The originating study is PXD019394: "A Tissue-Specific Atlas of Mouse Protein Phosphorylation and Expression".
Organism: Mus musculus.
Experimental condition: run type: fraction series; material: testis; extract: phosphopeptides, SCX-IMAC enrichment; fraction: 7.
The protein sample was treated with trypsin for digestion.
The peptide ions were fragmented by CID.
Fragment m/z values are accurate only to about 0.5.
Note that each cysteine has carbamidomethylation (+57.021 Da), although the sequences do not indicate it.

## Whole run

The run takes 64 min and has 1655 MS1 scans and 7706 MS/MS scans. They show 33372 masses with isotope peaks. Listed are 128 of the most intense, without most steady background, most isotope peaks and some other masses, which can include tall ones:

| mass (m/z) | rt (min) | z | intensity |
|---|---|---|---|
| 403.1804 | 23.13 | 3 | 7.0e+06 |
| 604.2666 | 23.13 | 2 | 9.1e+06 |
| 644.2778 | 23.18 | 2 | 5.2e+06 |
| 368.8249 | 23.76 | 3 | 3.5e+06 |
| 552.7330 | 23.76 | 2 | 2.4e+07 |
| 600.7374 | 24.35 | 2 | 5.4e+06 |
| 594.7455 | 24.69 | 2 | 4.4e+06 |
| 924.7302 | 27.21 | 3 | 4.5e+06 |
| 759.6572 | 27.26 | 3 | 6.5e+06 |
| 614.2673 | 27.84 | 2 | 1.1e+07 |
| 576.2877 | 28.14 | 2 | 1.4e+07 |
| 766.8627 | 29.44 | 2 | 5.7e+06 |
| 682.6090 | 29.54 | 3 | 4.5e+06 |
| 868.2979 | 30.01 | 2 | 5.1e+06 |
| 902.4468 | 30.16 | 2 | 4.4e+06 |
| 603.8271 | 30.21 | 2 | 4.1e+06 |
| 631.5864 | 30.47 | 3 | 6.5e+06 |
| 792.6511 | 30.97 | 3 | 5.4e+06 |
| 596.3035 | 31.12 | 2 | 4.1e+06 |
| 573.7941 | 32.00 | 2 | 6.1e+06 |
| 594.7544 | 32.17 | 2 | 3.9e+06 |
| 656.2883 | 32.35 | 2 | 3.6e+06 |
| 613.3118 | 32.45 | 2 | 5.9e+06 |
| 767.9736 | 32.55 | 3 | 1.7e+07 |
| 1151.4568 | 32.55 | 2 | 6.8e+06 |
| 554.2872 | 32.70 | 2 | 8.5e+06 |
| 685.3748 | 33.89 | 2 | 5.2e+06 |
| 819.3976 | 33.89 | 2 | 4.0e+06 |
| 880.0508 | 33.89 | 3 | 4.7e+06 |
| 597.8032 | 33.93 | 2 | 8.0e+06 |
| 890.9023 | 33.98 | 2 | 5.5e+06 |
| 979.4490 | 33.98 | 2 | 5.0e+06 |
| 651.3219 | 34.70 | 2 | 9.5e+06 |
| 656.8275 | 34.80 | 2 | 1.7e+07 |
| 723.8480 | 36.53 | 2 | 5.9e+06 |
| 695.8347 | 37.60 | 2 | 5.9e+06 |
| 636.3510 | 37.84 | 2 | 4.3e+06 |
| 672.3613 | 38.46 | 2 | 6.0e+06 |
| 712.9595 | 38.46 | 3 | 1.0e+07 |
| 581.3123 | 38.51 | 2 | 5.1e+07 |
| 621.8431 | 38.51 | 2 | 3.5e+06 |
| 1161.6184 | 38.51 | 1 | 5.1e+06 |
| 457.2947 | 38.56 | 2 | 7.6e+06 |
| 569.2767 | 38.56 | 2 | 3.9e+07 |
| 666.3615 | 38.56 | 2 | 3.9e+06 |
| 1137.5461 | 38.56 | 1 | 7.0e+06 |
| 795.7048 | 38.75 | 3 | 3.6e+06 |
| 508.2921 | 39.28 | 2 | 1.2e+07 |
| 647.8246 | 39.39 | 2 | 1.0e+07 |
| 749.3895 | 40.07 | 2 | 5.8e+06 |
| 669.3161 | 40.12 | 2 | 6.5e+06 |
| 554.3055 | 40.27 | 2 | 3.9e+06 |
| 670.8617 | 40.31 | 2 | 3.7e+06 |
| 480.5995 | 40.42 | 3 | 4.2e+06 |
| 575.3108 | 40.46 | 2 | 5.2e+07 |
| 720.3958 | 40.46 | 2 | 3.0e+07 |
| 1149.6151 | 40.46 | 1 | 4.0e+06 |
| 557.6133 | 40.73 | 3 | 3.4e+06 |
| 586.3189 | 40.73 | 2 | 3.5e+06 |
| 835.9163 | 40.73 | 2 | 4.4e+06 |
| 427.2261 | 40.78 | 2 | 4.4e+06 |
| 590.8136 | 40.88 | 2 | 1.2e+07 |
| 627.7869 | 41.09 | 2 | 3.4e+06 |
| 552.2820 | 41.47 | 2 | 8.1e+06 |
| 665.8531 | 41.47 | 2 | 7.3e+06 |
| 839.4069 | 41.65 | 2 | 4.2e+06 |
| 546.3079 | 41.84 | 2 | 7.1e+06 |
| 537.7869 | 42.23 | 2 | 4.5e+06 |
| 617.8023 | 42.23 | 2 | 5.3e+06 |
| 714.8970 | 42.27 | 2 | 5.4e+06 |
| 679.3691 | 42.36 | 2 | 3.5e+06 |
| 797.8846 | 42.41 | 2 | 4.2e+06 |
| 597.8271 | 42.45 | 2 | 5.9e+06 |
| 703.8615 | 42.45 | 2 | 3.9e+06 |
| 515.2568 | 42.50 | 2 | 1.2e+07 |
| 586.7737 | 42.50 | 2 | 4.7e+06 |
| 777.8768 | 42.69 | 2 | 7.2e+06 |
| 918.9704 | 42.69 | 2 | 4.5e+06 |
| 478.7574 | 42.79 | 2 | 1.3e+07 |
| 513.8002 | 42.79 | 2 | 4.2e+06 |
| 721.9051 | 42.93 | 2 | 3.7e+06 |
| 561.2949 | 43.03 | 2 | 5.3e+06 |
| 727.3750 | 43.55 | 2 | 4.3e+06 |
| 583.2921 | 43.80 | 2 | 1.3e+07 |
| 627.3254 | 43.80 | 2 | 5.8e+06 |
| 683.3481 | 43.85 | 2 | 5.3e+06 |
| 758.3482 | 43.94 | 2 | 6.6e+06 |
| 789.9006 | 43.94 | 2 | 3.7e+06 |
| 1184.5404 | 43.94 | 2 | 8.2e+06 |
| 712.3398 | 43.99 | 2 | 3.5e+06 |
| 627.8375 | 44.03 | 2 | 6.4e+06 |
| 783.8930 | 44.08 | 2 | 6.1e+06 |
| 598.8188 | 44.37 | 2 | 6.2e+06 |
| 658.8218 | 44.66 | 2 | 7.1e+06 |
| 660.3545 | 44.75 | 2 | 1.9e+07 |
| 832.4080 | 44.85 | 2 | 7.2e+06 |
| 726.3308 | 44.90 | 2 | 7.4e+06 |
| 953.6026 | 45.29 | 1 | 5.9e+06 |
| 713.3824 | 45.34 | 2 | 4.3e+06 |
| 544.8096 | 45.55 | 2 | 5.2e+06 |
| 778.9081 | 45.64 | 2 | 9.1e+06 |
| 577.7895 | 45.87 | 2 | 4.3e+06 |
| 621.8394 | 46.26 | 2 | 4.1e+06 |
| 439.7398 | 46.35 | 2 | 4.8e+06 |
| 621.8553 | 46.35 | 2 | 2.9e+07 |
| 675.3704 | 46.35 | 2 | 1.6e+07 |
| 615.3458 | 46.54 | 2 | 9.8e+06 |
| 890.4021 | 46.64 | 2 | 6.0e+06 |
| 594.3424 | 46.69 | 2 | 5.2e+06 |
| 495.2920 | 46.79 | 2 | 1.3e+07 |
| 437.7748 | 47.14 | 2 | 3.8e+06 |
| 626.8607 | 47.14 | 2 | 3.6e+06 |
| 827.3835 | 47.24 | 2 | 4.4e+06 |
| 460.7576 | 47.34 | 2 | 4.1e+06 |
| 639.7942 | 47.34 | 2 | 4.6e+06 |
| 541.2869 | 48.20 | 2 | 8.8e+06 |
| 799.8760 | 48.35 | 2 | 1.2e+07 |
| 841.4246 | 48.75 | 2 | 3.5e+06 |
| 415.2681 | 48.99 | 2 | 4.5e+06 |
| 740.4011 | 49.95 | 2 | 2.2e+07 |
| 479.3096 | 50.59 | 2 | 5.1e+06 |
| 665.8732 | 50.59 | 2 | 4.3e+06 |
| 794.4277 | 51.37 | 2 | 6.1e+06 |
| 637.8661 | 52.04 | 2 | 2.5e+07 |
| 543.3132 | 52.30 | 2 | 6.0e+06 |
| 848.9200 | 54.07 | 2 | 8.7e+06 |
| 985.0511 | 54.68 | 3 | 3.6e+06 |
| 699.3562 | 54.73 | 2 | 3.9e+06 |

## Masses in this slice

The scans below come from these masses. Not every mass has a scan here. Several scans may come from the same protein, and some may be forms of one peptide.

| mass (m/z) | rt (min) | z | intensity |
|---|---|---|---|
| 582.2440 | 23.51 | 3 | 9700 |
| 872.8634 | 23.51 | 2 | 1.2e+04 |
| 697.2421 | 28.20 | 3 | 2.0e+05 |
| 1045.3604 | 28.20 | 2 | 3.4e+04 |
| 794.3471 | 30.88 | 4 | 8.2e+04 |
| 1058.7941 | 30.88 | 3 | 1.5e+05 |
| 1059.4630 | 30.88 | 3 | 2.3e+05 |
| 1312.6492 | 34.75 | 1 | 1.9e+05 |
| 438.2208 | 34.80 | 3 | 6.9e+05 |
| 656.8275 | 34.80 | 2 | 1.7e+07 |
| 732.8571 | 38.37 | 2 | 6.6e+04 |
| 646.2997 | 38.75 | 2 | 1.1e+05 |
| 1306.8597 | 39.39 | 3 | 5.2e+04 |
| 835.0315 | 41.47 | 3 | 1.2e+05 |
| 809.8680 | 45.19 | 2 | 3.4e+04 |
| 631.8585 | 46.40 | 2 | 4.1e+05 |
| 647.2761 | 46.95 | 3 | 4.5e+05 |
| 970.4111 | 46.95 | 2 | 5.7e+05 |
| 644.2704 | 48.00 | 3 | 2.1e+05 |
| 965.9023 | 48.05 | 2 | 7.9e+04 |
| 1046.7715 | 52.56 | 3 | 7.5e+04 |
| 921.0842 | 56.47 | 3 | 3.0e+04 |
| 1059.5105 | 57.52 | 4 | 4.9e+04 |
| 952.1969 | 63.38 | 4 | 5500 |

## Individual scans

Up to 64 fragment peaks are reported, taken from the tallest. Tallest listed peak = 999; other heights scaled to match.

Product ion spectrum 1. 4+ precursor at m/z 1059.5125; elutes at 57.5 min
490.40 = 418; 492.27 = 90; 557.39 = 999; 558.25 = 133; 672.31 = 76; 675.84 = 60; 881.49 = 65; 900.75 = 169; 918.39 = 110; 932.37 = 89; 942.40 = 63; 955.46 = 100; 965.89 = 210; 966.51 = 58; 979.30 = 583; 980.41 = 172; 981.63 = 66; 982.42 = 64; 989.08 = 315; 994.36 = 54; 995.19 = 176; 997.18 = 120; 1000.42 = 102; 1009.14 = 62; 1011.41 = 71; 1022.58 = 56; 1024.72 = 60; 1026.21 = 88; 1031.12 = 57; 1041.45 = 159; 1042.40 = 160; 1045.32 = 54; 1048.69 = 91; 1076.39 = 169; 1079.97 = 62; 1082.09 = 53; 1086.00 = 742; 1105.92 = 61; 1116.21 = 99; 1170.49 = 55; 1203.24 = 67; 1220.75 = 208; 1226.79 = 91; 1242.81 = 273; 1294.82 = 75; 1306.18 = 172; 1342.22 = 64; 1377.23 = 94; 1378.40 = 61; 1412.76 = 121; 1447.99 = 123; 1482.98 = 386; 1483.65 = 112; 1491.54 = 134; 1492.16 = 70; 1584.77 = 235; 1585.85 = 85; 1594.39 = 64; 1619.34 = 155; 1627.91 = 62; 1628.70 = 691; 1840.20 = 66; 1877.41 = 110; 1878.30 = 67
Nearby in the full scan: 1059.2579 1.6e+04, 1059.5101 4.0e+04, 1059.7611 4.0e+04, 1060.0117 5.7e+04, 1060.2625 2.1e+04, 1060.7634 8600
Matches:
1) YSLQPWQSTPFEQVSVTPDHDPAAAAASWSPPIDPPTSR with an M+1 precursor, fairly high
Protein: Acrosomal protein KIAA1210 (Kiaa1210, E9Q0C6)
Peak identities: 490.40 is y9²⁺; 492.27 is b4; 557.39 is y5; 558.25 is y5 iso1; 672.31 is y6; 881.49 is y26³⁺; 979.30 is y9; 980.41 is y9 iso1; 1022.58 is y20²⁺; 1048.69 is y30³⁺ or y10-H2O; 1079.97 is y21²⁺; 1306.18 is b23²⁺; 1377.23 is b25²⁺; 1412.76 is b26²⁺; 1447.99 is b27²⁺; 1482.98 is b28-H2O²⁺; 1491.54 is b28²⁺; 1584.77 is b29²⁺; 1619.34 is b30-H2O²⁺; 1628.70 is b30²⁺

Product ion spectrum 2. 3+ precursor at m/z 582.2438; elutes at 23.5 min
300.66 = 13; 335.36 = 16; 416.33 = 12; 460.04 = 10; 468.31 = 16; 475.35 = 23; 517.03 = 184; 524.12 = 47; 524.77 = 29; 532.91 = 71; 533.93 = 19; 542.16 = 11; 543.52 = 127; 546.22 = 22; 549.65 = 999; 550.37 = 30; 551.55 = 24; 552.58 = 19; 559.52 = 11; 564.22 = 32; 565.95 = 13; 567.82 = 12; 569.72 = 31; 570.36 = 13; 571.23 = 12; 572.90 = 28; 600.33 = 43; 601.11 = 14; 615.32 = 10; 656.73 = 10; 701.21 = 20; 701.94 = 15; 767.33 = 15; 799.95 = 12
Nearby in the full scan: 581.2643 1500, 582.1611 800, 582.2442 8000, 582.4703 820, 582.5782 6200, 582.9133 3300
Matches:
1) KSQSDS[+79.9663]PPAS[+79.9663]PSPTAK, fairly high
2) KSQS[+79.9663]DSPPAS[+79.9663]PSPTAK, very low
Positional isomers that this scan does not fully resolve.
Protein: Protein phosphatase 1, regulatory subunit 12B (Ppp1r12b, A0A571BGD8)
Peak identities, assuming the first: 517.03 is y10²⁺; 524.12 is b10-H3PO4²⁺; 546.22 is b5; 549.65 is p-H3PO4³⁺; 564.22 is b10-H2O²⁺; 572.90 is b11-H3PO4²⁺; 701.21 is y13²⁺

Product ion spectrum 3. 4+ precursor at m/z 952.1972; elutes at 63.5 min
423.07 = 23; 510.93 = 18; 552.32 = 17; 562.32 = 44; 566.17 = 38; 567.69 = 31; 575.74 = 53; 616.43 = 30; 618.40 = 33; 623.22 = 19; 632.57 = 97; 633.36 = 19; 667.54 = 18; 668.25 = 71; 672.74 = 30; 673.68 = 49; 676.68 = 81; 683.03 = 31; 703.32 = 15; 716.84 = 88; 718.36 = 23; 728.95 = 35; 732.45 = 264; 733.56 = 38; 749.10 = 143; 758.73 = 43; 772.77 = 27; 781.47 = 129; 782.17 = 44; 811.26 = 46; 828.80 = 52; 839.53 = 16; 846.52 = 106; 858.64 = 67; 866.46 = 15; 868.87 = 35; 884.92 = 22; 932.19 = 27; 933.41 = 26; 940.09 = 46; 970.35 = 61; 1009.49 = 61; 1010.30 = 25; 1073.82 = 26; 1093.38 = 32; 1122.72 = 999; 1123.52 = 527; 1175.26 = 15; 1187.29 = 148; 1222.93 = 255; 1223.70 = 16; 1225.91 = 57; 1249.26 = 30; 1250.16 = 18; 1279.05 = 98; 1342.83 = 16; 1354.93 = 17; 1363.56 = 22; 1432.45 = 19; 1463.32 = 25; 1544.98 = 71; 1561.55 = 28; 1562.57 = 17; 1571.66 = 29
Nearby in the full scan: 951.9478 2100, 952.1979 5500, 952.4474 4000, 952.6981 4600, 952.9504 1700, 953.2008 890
Matches:
1) LRS[+79.9663]QS[+79.9663]ECQVLAEPEGVVAADWDILMQPPPRPR with an M+1 precursor, fairly high
Protein: Acrosomal protein KIAA1210 (Kiaa1210, E9Q0C6)
Peak identities: 632.57 is b10-H3PO4²⁺; 716.84 is b11²⁺; 732.45 is b12-H3PO4²⁺ or b5; 749.10 is y20³⁺; 781.47 is b12²⁺; 846.52 is y14²⁺; 1009.49 is y18²⁺; 1122.72 is y20²⁺; 1187.29 is y21²⁺; 1222.93 is y22²⁺; 1279.05 is y23²⁺; 1561.55 is b12; 1562.57 is b12 iso1

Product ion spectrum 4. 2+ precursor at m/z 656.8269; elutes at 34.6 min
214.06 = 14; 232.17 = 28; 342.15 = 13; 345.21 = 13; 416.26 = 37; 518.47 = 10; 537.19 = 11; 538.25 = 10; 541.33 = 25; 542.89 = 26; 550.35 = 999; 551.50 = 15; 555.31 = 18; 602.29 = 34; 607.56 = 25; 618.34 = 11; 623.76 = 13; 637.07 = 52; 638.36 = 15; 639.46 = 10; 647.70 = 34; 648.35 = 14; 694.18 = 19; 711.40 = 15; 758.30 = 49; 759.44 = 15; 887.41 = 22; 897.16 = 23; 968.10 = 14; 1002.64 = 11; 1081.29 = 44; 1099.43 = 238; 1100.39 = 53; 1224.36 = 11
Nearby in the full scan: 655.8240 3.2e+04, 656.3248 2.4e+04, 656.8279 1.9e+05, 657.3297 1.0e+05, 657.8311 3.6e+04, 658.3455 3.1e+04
Matches:
1) VNPDEVGGEALGR, high
Protein: Hemoglobin subunit beta-2 (Hbb-b2, P02089) (or a close relative)
Peak identities: 232.17 is y2; 345.21 is y3; 416.26 is y4; 550.35 is y11²⁺; 602.29 is y6; 607.56 is y12²⁺; 637.07 is b6-NH3; 647.70 is p-H2O²⁺; 758.30 is y8; 759.44 is y8 iso1; 887.41 is y9; 897.16 is b9; 1099.43 is y11; 1100.39 is y11 iso1

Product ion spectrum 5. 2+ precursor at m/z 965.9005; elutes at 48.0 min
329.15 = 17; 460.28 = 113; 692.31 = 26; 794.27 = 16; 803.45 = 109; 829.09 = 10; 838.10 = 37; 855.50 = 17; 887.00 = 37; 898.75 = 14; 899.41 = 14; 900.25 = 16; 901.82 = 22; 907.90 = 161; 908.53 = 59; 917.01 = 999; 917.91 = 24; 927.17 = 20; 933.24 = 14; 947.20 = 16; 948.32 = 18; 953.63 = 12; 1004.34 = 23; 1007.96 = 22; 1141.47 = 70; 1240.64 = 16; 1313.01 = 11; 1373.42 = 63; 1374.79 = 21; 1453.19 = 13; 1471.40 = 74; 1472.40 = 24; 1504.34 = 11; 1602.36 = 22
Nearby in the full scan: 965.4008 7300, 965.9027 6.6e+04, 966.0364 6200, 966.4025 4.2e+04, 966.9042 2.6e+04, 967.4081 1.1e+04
Matches:
1) SAS[+79.9663]FFAVHSNPMDMPGR, fairly high
2) S[+79.9663]ASFFAVHSNPMDMPGR, very low
Positional isomers that this scan does not fully resolve.
Protein: Folliculin-interacting protein 1 (Fnip1, Q68FD7)
Peak identities, assuming the first: 329.15 is y3; 460.28 is y4; 692.31 is b7-H3PO4; 803.45 is y7 or y14²⁺; 838.10 is y15-H3PO4²⁺; 887.00 is y15²⁺; 917.01 is p-H3PO4²⁺; 1004.34 is y9; 1141.47 is y10; 1373.42 is b13-H3PO4; 1471.40 is b13; 1472.40 is b13 iso1; 1602.36 is b14

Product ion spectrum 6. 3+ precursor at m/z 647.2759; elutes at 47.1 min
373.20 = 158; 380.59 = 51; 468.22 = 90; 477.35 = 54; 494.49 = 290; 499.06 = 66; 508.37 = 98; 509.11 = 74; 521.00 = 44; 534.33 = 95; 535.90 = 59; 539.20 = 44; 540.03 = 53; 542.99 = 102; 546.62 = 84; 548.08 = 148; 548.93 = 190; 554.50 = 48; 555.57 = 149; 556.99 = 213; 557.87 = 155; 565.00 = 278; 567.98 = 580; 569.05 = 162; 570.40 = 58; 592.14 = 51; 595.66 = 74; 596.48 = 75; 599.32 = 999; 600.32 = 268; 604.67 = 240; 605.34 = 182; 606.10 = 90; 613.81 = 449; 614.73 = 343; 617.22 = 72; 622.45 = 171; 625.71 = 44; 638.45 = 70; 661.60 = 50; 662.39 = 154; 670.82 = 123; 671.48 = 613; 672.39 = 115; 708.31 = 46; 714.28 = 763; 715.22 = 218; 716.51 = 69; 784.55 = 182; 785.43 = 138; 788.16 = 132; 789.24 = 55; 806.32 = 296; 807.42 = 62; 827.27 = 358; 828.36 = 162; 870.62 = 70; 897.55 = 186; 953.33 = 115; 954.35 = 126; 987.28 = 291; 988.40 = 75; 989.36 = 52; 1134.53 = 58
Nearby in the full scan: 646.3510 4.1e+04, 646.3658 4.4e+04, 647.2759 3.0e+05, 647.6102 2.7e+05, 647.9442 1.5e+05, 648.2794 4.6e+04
Matches:
1) SIS[+79.9663]HDSVFCLDPEPEK, low
2) S[+79.9663]ISHDSVFCLDPEPEK, very low
3) SISHDS[+79.9663]VFCLDPEPEK, very low
Positional isomers that this scan does not fully resolve.
Protein: Acrosomal protein KIAA1210 (Kiaa1210, E9Q0C6)
Peak identities, assuming the first: 373.20 is y3; 468.22 is b8-H2O²⁺; 477.35 is b8²⁺; 494.49 is y8²⁺; 508.37 is b9-H3PO4²⁺; 565.00 is b10-H3PO4²⁺; 567.98 is y9²⁺; 592.14 is a5; 599.32 is y5; 600.32 is y5 iso1; 613.81 is b10²⁺; 617.22 is y10²⁺; 622.45 is b11-H3PO4²⁺; 662.39 is b11-H2O²⁺; 670.82 is b12-H3PO4²⁺; 671.48 is b11²⁺; 708.31 is b7-H3PO4; 714.28 is y6; 715.22 is y6 iso1; 784.55 is b13²⁺; 806.32 is b7; 807.42 is b7 iso1; 827.27 is y7; 828.36 is y7 iso1; 870.62 is y14²⁺; 897.55 is b15²⁺; 953.33 is b8; 987.28 is y8; 988.40 is y8 iso1; 1134.53 is y9

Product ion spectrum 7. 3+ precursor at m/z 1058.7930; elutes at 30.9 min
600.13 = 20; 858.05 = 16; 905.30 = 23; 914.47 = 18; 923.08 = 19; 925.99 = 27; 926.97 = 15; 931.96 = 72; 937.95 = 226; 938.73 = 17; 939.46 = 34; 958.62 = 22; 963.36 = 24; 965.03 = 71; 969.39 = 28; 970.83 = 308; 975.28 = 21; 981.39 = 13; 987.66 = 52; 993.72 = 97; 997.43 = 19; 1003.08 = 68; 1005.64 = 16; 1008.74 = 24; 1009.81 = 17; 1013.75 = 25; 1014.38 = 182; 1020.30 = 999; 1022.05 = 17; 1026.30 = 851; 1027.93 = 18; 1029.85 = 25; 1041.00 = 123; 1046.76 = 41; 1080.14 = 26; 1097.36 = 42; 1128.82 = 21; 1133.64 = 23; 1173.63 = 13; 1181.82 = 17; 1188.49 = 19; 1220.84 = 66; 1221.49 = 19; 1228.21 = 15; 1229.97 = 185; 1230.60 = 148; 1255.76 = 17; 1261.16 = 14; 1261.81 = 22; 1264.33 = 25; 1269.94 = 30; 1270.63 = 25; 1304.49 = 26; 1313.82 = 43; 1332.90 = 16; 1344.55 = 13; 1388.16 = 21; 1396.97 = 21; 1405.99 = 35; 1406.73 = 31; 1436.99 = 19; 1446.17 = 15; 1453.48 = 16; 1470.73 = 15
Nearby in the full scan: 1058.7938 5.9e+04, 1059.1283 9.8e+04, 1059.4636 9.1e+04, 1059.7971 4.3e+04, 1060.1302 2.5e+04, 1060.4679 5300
Matches:
1) S[+79.9663]PVGKS[+79.9663]PPATGSAYGSSQKEESAASGGAAYSK, fairly high
Protein: Thyroid hormone receptor-associated protein 3 (Thrap3, Q569Z6)
Peak identities: 937.95 is y29³⁺; 939.46 is y19²⁺; 963.36 is b9-H2O; 969.39 is y11; 970.83 is y30³⁺ or y31-H3PO4³⁺; 1026.30 is p-H3PO4³⁺; 1229.97 is y26²⁺; 1261.81 is b25²⁺; 1269.94 is b27-H3PO4²⁺; 1313.82 is y27²⁺

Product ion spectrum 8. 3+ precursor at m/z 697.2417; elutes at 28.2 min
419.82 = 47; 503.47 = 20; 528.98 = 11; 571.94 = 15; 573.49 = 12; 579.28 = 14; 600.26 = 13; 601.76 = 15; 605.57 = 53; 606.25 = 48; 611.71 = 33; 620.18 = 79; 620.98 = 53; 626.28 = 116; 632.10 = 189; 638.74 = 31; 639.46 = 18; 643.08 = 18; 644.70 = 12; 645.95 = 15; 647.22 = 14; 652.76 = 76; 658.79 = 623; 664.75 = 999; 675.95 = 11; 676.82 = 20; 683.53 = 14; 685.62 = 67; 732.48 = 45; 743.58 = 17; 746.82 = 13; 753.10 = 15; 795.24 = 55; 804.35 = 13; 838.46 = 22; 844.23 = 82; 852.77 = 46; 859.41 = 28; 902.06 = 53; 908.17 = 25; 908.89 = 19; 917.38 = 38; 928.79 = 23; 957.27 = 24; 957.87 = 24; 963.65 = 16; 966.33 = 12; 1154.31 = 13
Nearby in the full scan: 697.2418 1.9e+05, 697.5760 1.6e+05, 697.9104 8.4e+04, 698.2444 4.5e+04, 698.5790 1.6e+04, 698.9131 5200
Matches:
1) GTEDGS[+79.9663]GS[+79.9663]PHS[+79.9663]PPHLCSK, fairly high
Protein: Serine/threonine-protein kinase WNK1 (Wnk1, P83741)
Peak identities: 419.82 is y7²⁺; 503.47 is y8²⁺; 620.18 is y10²⁺; 626.28 is b12-H3PO4²⁺ or y5-H2O; 664.75 is p-H3PO4³⁺; 732.48 is y12²⁺; 795.24 is y14-H3PO4²⁺; 838.46 is y7; 844.23 is y14²⁺; 852.77 is y15-H3PO4²⁺; 902.06 is y15²⁺; 917.38 is y16-H3PO4²⁺; 928.79 is b16²⁺; 957.27 is y16-H2O²⁺; 1154.31 is b11-H3PO4

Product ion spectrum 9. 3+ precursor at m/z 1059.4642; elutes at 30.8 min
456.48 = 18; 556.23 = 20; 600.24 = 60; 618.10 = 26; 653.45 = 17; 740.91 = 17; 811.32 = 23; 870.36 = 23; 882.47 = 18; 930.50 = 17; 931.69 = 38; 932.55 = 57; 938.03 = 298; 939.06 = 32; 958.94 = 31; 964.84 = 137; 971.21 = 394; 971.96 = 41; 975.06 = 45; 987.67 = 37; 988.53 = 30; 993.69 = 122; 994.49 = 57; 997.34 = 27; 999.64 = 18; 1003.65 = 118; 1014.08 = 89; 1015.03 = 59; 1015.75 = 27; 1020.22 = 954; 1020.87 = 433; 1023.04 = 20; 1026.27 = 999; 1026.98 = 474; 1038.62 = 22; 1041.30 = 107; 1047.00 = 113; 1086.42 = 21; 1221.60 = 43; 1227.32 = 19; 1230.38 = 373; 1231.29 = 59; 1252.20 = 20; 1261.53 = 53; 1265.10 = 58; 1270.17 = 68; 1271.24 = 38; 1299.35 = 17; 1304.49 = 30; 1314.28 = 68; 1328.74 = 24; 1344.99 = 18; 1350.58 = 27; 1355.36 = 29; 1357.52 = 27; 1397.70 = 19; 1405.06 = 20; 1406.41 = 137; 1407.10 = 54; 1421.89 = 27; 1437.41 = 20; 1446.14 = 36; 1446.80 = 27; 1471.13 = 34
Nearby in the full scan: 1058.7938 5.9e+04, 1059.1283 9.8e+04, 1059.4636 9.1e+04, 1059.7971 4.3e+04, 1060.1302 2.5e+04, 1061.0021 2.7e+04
Matches:
1) S[+79.9663]PVGKS[+79.9663]PPATGSAYGSSQKEESAASGGAAYSK with an M+2 precursor, very low
2) SPVGKS[+79.9663]PPAT[+79.9663]GSAYGSSQKEESAASGGAAYSK with an M+2 precursor, very low
3) SPVGKS[+79.9663]PPATGSAYGS[+79.9663]SQKEESAASGGAAYSK with an M+2 precursor, very low
4) SPVGKS[+79.9663]PPATGSAYGSS[+79.9663]QKEESAASGGAAYSK with an M+2 precursor, very low
Positional isomers that this scan does not fully resolve.
Protein: Thyroid hormone receptor-associated protein 3 (Thrap3, Q569Z6), if the peptide is right
Peak identities, assuming the first: 600.24 is b13-H3PO4²⁺; 811.32 is y9; 882.47 is y10; 938.03 is y29³⁺; 971.21 is y30³⁺; 1026.27 is p-H3PO4³⁺; 1041.30 is b11-H3PO4; 1047.00 is y22²⁺; 1230.38 is y26²⁺; 1261.53 is b25²⁺; 1328.74 is y28-H3PO4²⁺; 1406.41 is y29²⁺; 1471.13 is b30²⁺

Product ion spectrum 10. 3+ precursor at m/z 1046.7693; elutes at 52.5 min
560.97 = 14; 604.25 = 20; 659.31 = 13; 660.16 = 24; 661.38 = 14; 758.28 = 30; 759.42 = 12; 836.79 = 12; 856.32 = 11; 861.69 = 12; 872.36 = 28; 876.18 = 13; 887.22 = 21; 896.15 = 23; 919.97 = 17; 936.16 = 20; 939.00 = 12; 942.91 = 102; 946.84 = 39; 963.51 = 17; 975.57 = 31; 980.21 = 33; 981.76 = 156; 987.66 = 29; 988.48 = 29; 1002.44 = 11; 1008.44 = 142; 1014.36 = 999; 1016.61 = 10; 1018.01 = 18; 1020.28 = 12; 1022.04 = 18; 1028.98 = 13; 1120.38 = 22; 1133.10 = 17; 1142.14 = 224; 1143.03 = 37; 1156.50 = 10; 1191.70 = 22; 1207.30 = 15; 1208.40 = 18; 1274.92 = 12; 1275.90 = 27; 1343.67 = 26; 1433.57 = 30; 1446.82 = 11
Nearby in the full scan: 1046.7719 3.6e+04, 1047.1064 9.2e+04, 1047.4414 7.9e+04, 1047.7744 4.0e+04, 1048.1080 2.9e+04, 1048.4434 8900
Matches:
1) TLS[+79.9663]AHS[+79.9663]VPNISGAACSAFSPFGCPYSHR, low
2) T[+79.9663]LSAHS[+79.9663]VPNISGAACSAFSPFGCPYSHR, very low
3) T[+79.9663]LS[+79.9663]AHSVPNISGAACSAFSPFGCPYSHR, very low
Positional isomers that this scan does not fully resolve.
Protein: Protein ITPRID2 (Itprid2, Q922B9), if the peptide is right
Peak identities, assuming the first: 758.28 is b7-H3PO4; 759.42 is b7-H3PO4 iso1; 872.36 is y15²⁺; 887.22 is y25-H3PO4³⁺; 896.15 is y24³⁺; 942.91 is y26-H3PO4³⁺; 975.57 is y26³⁺; 980.21 is y18²⁺; 1014.36 is p-H3PO4³⁺; 1120.38 is y9; 1142.14 is y21²⁺; 1343.67 is y24²⁺; 1433.57 is b27-H3PO4²⁺

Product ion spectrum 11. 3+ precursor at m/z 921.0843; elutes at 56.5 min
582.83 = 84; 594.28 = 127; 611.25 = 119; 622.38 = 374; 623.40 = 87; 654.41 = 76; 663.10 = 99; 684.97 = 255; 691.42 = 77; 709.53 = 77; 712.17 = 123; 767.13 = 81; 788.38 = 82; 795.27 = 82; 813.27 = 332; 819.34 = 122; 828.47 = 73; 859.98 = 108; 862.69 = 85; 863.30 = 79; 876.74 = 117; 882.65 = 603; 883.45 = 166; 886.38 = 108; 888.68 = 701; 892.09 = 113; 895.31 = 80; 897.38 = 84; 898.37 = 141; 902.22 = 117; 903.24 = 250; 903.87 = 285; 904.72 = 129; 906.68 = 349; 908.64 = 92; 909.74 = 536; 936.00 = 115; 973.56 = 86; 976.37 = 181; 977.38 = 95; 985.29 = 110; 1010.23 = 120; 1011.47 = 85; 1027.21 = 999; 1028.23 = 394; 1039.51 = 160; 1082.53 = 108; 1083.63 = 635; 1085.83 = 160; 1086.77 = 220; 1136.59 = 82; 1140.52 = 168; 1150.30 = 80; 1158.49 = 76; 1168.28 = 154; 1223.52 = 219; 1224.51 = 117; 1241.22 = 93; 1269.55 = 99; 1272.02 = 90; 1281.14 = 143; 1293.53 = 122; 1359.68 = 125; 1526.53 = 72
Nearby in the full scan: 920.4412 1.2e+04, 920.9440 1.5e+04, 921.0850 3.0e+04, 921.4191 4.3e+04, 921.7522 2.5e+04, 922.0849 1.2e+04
Matches:
1) NSNS[+79.9663]LLTLDELIDQDDCIPHSGPK, low
2) NS[+79.9663]NSLLTLDELIDQDDCIPHSGPK, very low
Positional isomers that this scan does not fully resolve.
Protein: Zinc finger protein 638 (Znf638, Q61464)
Peak identities, assuming the first: 611.25 is b6-H3PO4; 622.38 is y6; 623.40 is y6 iso1; 684.97 is y12²⁺; 691.42 is b6-H2O; 709.53 is b6; 819.34 is b14²⁺; 862.69 is y15²⁺; 876.74 is b15²⁺; 888.68 is p-H3PO4³⁺; 895.31 is y8; 976.37 is y17²⁺; 1027.21 is y18²⁺; 1083.63 is y19²⁺; 1140.52 is y20²⁺; 1150.30 is b10-NH3; 1223.52 is y21²⁺

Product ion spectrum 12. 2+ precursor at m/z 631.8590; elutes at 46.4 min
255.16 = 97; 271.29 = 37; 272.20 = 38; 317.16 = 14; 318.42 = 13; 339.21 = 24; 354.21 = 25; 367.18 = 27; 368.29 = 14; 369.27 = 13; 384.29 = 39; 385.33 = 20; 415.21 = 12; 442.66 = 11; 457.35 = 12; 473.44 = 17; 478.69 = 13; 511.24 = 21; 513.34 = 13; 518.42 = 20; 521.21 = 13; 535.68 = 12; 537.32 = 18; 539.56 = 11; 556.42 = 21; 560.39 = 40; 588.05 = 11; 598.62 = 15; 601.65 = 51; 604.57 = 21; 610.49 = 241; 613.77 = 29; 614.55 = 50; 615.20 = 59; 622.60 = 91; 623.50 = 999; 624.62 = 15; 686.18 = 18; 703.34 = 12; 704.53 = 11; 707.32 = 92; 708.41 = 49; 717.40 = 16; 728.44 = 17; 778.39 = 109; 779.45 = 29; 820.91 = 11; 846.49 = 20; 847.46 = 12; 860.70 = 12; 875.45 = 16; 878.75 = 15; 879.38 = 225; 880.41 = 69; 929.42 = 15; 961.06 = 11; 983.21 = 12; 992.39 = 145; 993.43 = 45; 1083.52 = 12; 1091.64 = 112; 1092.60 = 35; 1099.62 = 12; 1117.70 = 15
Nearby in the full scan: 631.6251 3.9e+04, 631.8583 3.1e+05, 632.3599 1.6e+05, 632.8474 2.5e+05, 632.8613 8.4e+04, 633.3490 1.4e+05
Matches:
1) [+43.0058]-KVITAFNEGLK, fairly high
Protein: Hemoglobin subunit beta-2 (Hbb-b2, P02089) (or a close relative)
Peak identities: 271.29 is b2; 354.21 is y6²⁺; 367.18 is b3-NH3; 384.29 is b3; 556.42 is b5; 560.39 is y5; 622.60 is p-H2O²⁺; 707.32 is y6; 708.41 is y6 iso1; 778.39 is y7; 779.45 is y7 iso1; 879.38 is y8; 880.41 is y8 iso1; 992.39 is y9; 993.43 is y9 iso1; 1091.64 is y10; 1092.60 is y10 iso1

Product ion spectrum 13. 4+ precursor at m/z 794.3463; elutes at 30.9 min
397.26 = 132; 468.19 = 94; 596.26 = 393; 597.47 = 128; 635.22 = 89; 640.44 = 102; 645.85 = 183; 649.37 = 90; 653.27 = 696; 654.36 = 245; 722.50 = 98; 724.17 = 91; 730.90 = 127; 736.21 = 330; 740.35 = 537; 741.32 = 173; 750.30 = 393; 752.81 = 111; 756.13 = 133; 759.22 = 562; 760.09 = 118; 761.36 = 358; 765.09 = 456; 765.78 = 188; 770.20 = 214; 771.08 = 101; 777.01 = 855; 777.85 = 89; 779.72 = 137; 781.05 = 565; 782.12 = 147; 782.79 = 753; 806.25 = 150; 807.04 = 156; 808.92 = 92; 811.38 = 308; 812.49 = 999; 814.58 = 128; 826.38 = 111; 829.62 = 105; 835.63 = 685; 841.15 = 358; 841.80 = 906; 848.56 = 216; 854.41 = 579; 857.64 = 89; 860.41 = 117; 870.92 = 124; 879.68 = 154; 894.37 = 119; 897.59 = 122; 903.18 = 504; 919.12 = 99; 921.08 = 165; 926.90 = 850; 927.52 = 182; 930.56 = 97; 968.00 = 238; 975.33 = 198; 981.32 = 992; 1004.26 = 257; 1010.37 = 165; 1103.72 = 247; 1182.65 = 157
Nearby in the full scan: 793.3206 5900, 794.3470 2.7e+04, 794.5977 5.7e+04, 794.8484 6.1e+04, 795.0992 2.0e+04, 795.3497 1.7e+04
Matches:
1) S[+79.9663]PVGKS[+79.9663]PPATGSAYGSSQKEESAASGGAAYSK, low
2) SPVGKS[+79.9663]PPATGSAYGSSQKEES[+79.9663]AASGGAAYSK, very low
3) S[+79.9663]PVGKSPPATGSAYGSSQKEES[+79.9663]AASGGAAYSK, very low
4) SPVGKS[+79.9663]PPATGS[+79.9663]AYGSSQKEESAASGGAAYSK, very low
Positional isomers that this scan does not fully resolve.
Protein: Thyroid hormone receptor-associated protein 3 (Thrap3, Q569Z6), if the peptide is right
Peak identities, assuming the first: 397.26 is y3; 468.19 is y4; 596.26 is y6; 649.37 is b13²⁺; 653.27 is y7; 654.36 is y7 iso1; 730.90 is b14²⁺; 736.21 is b21³⁺; 740.35 is y8; 741.32 is y8 iso1; 759.22 is b15²⁺; 765.09 is b22³⁺; 770.20 is p-H3PO4⁴⁺; 811.38 is y9; 812.49 is b24³⁺; 829.62 is y17²⁺; 903.18 is b28³⁺; 926.90 is b29³⁺; 981.32 is b9; 1103.72 is b21²⁺; 1182.65 is b23²⁺

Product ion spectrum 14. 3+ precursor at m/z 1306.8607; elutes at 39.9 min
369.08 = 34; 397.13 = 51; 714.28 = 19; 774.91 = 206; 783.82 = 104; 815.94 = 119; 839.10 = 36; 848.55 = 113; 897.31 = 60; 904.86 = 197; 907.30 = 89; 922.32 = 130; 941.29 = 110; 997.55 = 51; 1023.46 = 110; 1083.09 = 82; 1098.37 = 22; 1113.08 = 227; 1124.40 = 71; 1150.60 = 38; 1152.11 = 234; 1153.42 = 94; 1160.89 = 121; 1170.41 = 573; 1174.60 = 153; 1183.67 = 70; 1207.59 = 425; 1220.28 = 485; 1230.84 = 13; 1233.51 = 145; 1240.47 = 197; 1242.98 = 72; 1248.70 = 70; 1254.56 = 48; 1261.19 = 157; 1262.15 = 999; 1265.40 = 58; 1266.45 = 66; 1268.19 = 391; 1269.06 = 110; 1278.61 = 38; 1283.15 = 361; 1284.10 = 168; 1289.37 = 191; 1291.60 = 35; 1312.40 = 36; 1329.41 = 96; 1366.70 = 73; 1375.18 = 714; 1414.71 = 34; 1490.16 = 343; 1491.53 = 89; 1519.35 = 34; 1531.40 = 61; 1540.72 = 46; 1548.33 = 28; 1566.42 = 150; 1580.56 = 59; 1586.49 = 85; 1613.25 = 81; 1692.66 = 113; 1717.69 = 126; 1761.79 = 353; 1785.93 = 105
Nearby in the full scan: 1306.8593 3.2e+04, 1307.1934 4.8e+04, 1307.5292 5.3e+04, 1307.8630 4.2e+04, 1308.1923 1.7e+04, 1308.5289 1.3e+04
Matches:
1) [-17.0265]-QADVADQQTTELPAENGETENQS[+79.9663]PASEEEKEAKS[+79.9663]D, low
2) [-17.0265]-QADVADQQTTELPAENGETENQS[+79.9663]PAS[+79.9663]EEEKEAKSD, very low
3) [-17.0265]-QADVADQQTTELPAENGETENQSPAS[+79.9663]EEEKEAKS[+79.9663]D, very low
Positional isomers that this scan does not fully resolve.
Protein: Non-histone chromosomal protein HMG-14 (Hmgn1, P18608)
Peak identities, assuming the first: 369.08 is a4; 397.13 is b4; 783.82 is y13²⁺; 839.10 is b8; 904.86 is y15²⁺; 922.32 is b9-H2O; 941.29 is b18²⁺; 1023.46 is b10-H2O; 1113.08 is b21²⁺ or y19²⁺; 1153.42 is b11-NH3; 1160.89 is y20-H2O²⁺; 1170.41 is b11; 1265.40 is b12-H2O; 1266.45 is b12-NH3; 1375.18 is y24²⁺; 1490.16 is y26²⁺; 1491.53 is y27-H3PO4²⁺; 1531.40 is y27-H2O²⁺; 1540.72 is y27²⁺; 1548.33 is y13-H2O; 1566.42 is y13; 1580.56 is b15; 1761.79 is y31²⁺

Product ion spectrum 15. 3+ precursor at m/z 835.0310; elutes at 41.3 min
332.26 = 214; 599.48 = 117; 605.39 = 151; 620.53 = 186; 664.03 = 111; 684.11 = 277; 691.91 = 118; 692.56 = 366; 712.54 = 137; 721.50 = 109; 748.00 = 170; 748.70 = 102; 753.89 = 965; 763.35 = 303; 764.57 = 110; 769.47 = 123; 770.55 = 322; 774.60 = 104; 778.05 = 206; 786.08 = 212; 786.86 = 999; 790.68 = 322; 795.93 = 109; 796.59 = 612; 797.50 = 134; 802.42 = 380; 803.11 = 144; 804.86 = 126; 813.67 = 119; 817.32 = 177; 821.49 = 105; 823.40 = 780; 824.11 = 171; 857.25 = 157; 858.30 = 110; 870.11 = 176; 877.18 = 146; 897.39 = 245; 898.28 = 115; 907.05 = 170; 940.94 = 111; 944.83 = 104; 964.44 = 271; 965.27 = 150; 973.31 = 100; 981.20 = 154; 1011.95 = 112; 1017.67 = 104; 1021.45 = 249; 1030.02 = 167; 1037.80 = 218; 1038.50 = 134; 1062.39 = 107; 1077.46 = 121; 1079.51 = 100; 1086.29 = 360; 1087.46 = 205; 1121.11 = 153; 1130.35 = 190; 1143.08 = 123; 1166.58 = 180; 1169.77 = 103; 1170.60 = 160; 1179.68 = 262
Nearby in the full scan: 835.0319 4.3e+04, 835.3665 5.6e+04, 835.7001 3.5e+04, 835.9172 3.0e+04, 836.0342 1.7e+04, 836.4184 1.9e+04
Matches:
1) EDPQKS[+79.9663]PAGFSLSDSNASCINAK, high
Protein: Nucleolar protein 8 (Nol8, Q3UHX0)
Peak identities: 332.26 is y3; 605.39 is y5; 620.53 is b12-H3PO4²⁺; 664.03 is b13-H3PO4²⁺; 684.11 is y13²⁺; 692.56 is y6; 721.50 is b14-H3PO4²⁺ or y20³⁺; 753.89 is y21³⁺; 763.35 is y7; 770.55 is b14²⁺; 786.08 is y15²⁺; 802.42 is p-H3PO4³⁺; 821.49 is y16²⁺; 870.11 is y17²⁺; 964.44 is y9; 965.27 is y9 iso1; 981.20 is b19-H3PO4²⁺; 1017.67 is y19²⁺; 1030.02 is b19²⁺; 1037.80 is b20-H3PO4²⁺; 1079.51 is y10; 1086.29 is b20²⁺; 1130.35 is y21²⁺ or b22-H3PO4²⁺; 1166.58 is y11

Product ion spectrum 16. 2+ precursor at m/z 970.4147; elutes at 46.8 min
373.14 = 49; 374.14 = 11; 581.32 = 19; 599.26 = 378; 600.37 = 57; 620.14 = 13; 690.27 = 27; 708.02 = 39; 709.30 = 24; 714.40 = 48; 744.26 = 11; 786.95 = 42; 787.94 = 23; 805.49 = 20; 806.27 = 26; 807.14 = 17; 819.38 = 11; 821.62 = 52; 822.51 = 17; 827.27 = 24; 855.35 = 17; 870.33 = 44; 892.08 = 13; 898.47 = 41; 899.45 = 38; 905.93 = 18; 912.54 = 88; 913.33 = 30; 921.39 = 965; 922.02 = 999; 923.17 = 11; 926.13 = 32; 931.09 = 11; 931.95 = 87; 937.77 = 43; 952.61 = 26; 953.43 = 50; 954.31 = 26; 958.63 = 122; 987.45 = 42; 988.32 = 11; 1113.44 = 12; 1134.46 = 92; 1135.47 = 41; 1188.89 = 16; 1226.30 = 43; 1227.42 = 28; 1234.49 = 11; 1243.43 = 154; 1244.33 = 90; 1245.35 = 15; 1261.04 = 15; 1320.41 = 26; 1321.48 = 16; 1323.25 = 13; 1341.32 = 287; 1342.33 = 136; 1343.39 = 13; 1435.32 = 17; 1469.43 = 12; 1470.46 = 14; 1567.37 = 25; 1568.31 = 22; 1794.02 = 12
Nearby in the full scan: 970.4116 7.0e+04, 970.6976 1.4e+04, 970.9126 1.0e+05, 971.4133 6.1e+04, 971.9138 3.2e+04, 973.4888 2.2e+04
Matches:
1) SIS[+79.9663]HDSVFCLDPEPEK, fairly high
Protein: Acrosomal protein KIAA1210 (Kiaa1210, E9Q0C6)
Peak identities: 373.14 is y3; 374.14 is y3 iso1; 599.26 is y5; 600.37 is y5 iso1; 690.27 is b6-NH3; 709.30 is y12-H2O²⁺; 714.40 is y6; 786.95 is y13²⁺; 806.27 is b7; 807.14 is b7 iso1; 821.62 is y14-H3PO4²⁺; 827.27 is y7; 855.35 is b8-H3PO4; 870.33 is y14²⁺; 921.39 is p-H3PO4²⁺; 953.43 is b8; 954.31 is b8 iso1; 987.45 is y8; 988.32 is y8 iso1; 1134.46 is y9; 1135.47 is y9 iso1; 1226.30 is b10; 1227.42 is b10 iso1; 1243.43 is b11-H3PO4; 1244.33 is b11-H3PO4 iso1; 1320.41 is y11; 1321.48 is y11 iso1; 1341.32 is b11; 1342.33 is b11 iso1; 1567.37 is b13; 1568.31 is b13 iso1

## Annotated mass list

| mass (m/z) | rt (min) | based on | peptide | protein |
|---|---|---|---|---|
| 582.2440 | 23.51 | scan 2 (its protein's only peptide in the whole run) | KSQSDS[+79.9663]PPAS[+79.9663]PSPTAK (site uncertain) | Ppp1r12b (rests on one peptide) |
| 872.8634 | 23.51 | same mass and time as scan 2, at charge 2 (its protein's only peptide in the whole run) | KSQSDS[+79.9663]PPAS[+79.9663]PSPTAK (site uncertain) | Ppp1r12b (rests on one peptide) |
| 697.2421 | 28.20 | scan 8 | GTEDGS[+79.9663]GS[+79.9663]PHS[+79.9663]PPHLCSK | Wnk1 |
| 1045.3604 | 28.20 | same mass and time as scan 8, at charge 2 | GTEDGS[+79.9663]GS[+79.9663]PHS[+79.9663]PPHLCSK | Wnk1 |
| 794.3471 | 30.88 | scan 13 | S[+79.9663]PVGKS[+79.9663]PPATGSAYGSSQKEESAASGGAAYSK (only a guess) | Thrap3, if the peptide is right |
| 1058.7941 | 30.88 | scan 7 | S[+79.9663]PVGKS[+79.9663]PPATGSAYGSSQKEESAASGGAAYSK | Thrap3 |
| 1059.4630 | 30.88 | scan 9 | S[+79.9663]PVGKS[+79.9663]PPATGSAYGSSQKEESAASGGAAYSK with an M+2 precursor (only a guess) | Thrap3, if the peptide is right |
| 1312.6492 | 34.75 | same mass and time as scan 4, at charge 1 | VNPDEVGGEALGR | Hbb-b2 (or a close relative) |
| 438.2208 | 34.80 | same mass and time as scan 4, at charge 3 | VNPDEVGGEALGR | Hbb-b2 (or a close relative) |
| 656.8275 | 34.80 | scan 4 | VNPDEVGGEALGR | Hbb-b2 (or a close relative) |
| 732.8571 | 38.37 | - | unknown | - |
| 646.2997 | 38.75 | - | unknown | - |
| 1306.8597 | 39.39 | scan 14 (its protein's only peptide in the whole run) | [-17.0265]-QADVADQQTTELPAENGETENQS[+79.9663]PASEEEKEAKS[+79.9663]D (site uncertain) | Hmgn1 (rests on one peptide) |
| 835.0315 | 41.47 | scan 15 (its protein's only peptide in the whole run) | EDPQKS[+79.9663]PAGFSLSDSNASCINAK | Nol8 (rests on one peptide) |
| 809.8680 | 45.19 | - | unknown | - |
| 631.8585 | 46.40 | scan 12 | [+43.0058]-KVITAFNEGLK | Hbb-b2 (or a close relative) |
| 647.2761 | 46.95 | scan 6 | SIS[+79.9663]HDSVFCLDPEPEK (site uncertain) | Kiaa1210 |
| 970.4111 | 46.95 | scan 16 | SIS[+79.9663]HDSVFCLDPEPEK | Kiaa1210 |
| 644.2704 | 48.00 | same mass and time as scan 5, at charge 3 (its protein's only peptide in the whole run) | SAS[+79.9663]FFAVHSNPMDMPGR (site uncertain) | Fnip1 (rests on one peptide) |
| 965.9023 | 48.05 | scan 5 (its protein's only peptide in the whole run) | SAS[+79.9663]FFAVHSNPMDMPGR (site uncertain) | Fnip1 (rests on one peptide) |
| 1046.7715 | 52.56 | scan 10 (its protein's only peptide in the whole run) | TLS[+79.9663]AHS[+79.9663]VPNISGAACSAFSPFGCPYSHR (only a guess) | Itprid2, if the peptide is right (rests on one peptide) |
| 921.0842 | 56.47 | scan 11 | NSNS[+79.9663]LLTLDELIDQDDCIPHSGPK (site uncertain) | Znf638 |
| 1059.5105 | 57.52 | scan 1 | YSLQPWQSTPFEQVSVTPDHDPAAAAASWSPPIDPPTSR with an M+1 precursor | Kiaa1210 |
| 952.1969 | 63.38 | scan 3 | LRS[+79.9663]QS[+79.9663]ECQVLAEPEGVVAADWDILMQPPPRPR with an M+1 precursor | Kiaa1210 |

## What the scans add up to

- Scans 1, 3, 6 and 16: 3 peptides of Acrosomal protein KIAA1210 (Kiaa1210, E9Q0C6). These scans cover residues 76-91, 754-785 and 1015-1053 of its 1637 residues.
- Scans 4 and 12: 2 peptides of Hemoglobin subunit beta-2 (Hbb-b2, P02089). These scans cover residues 19-31 and 67-77 of its 147 residues.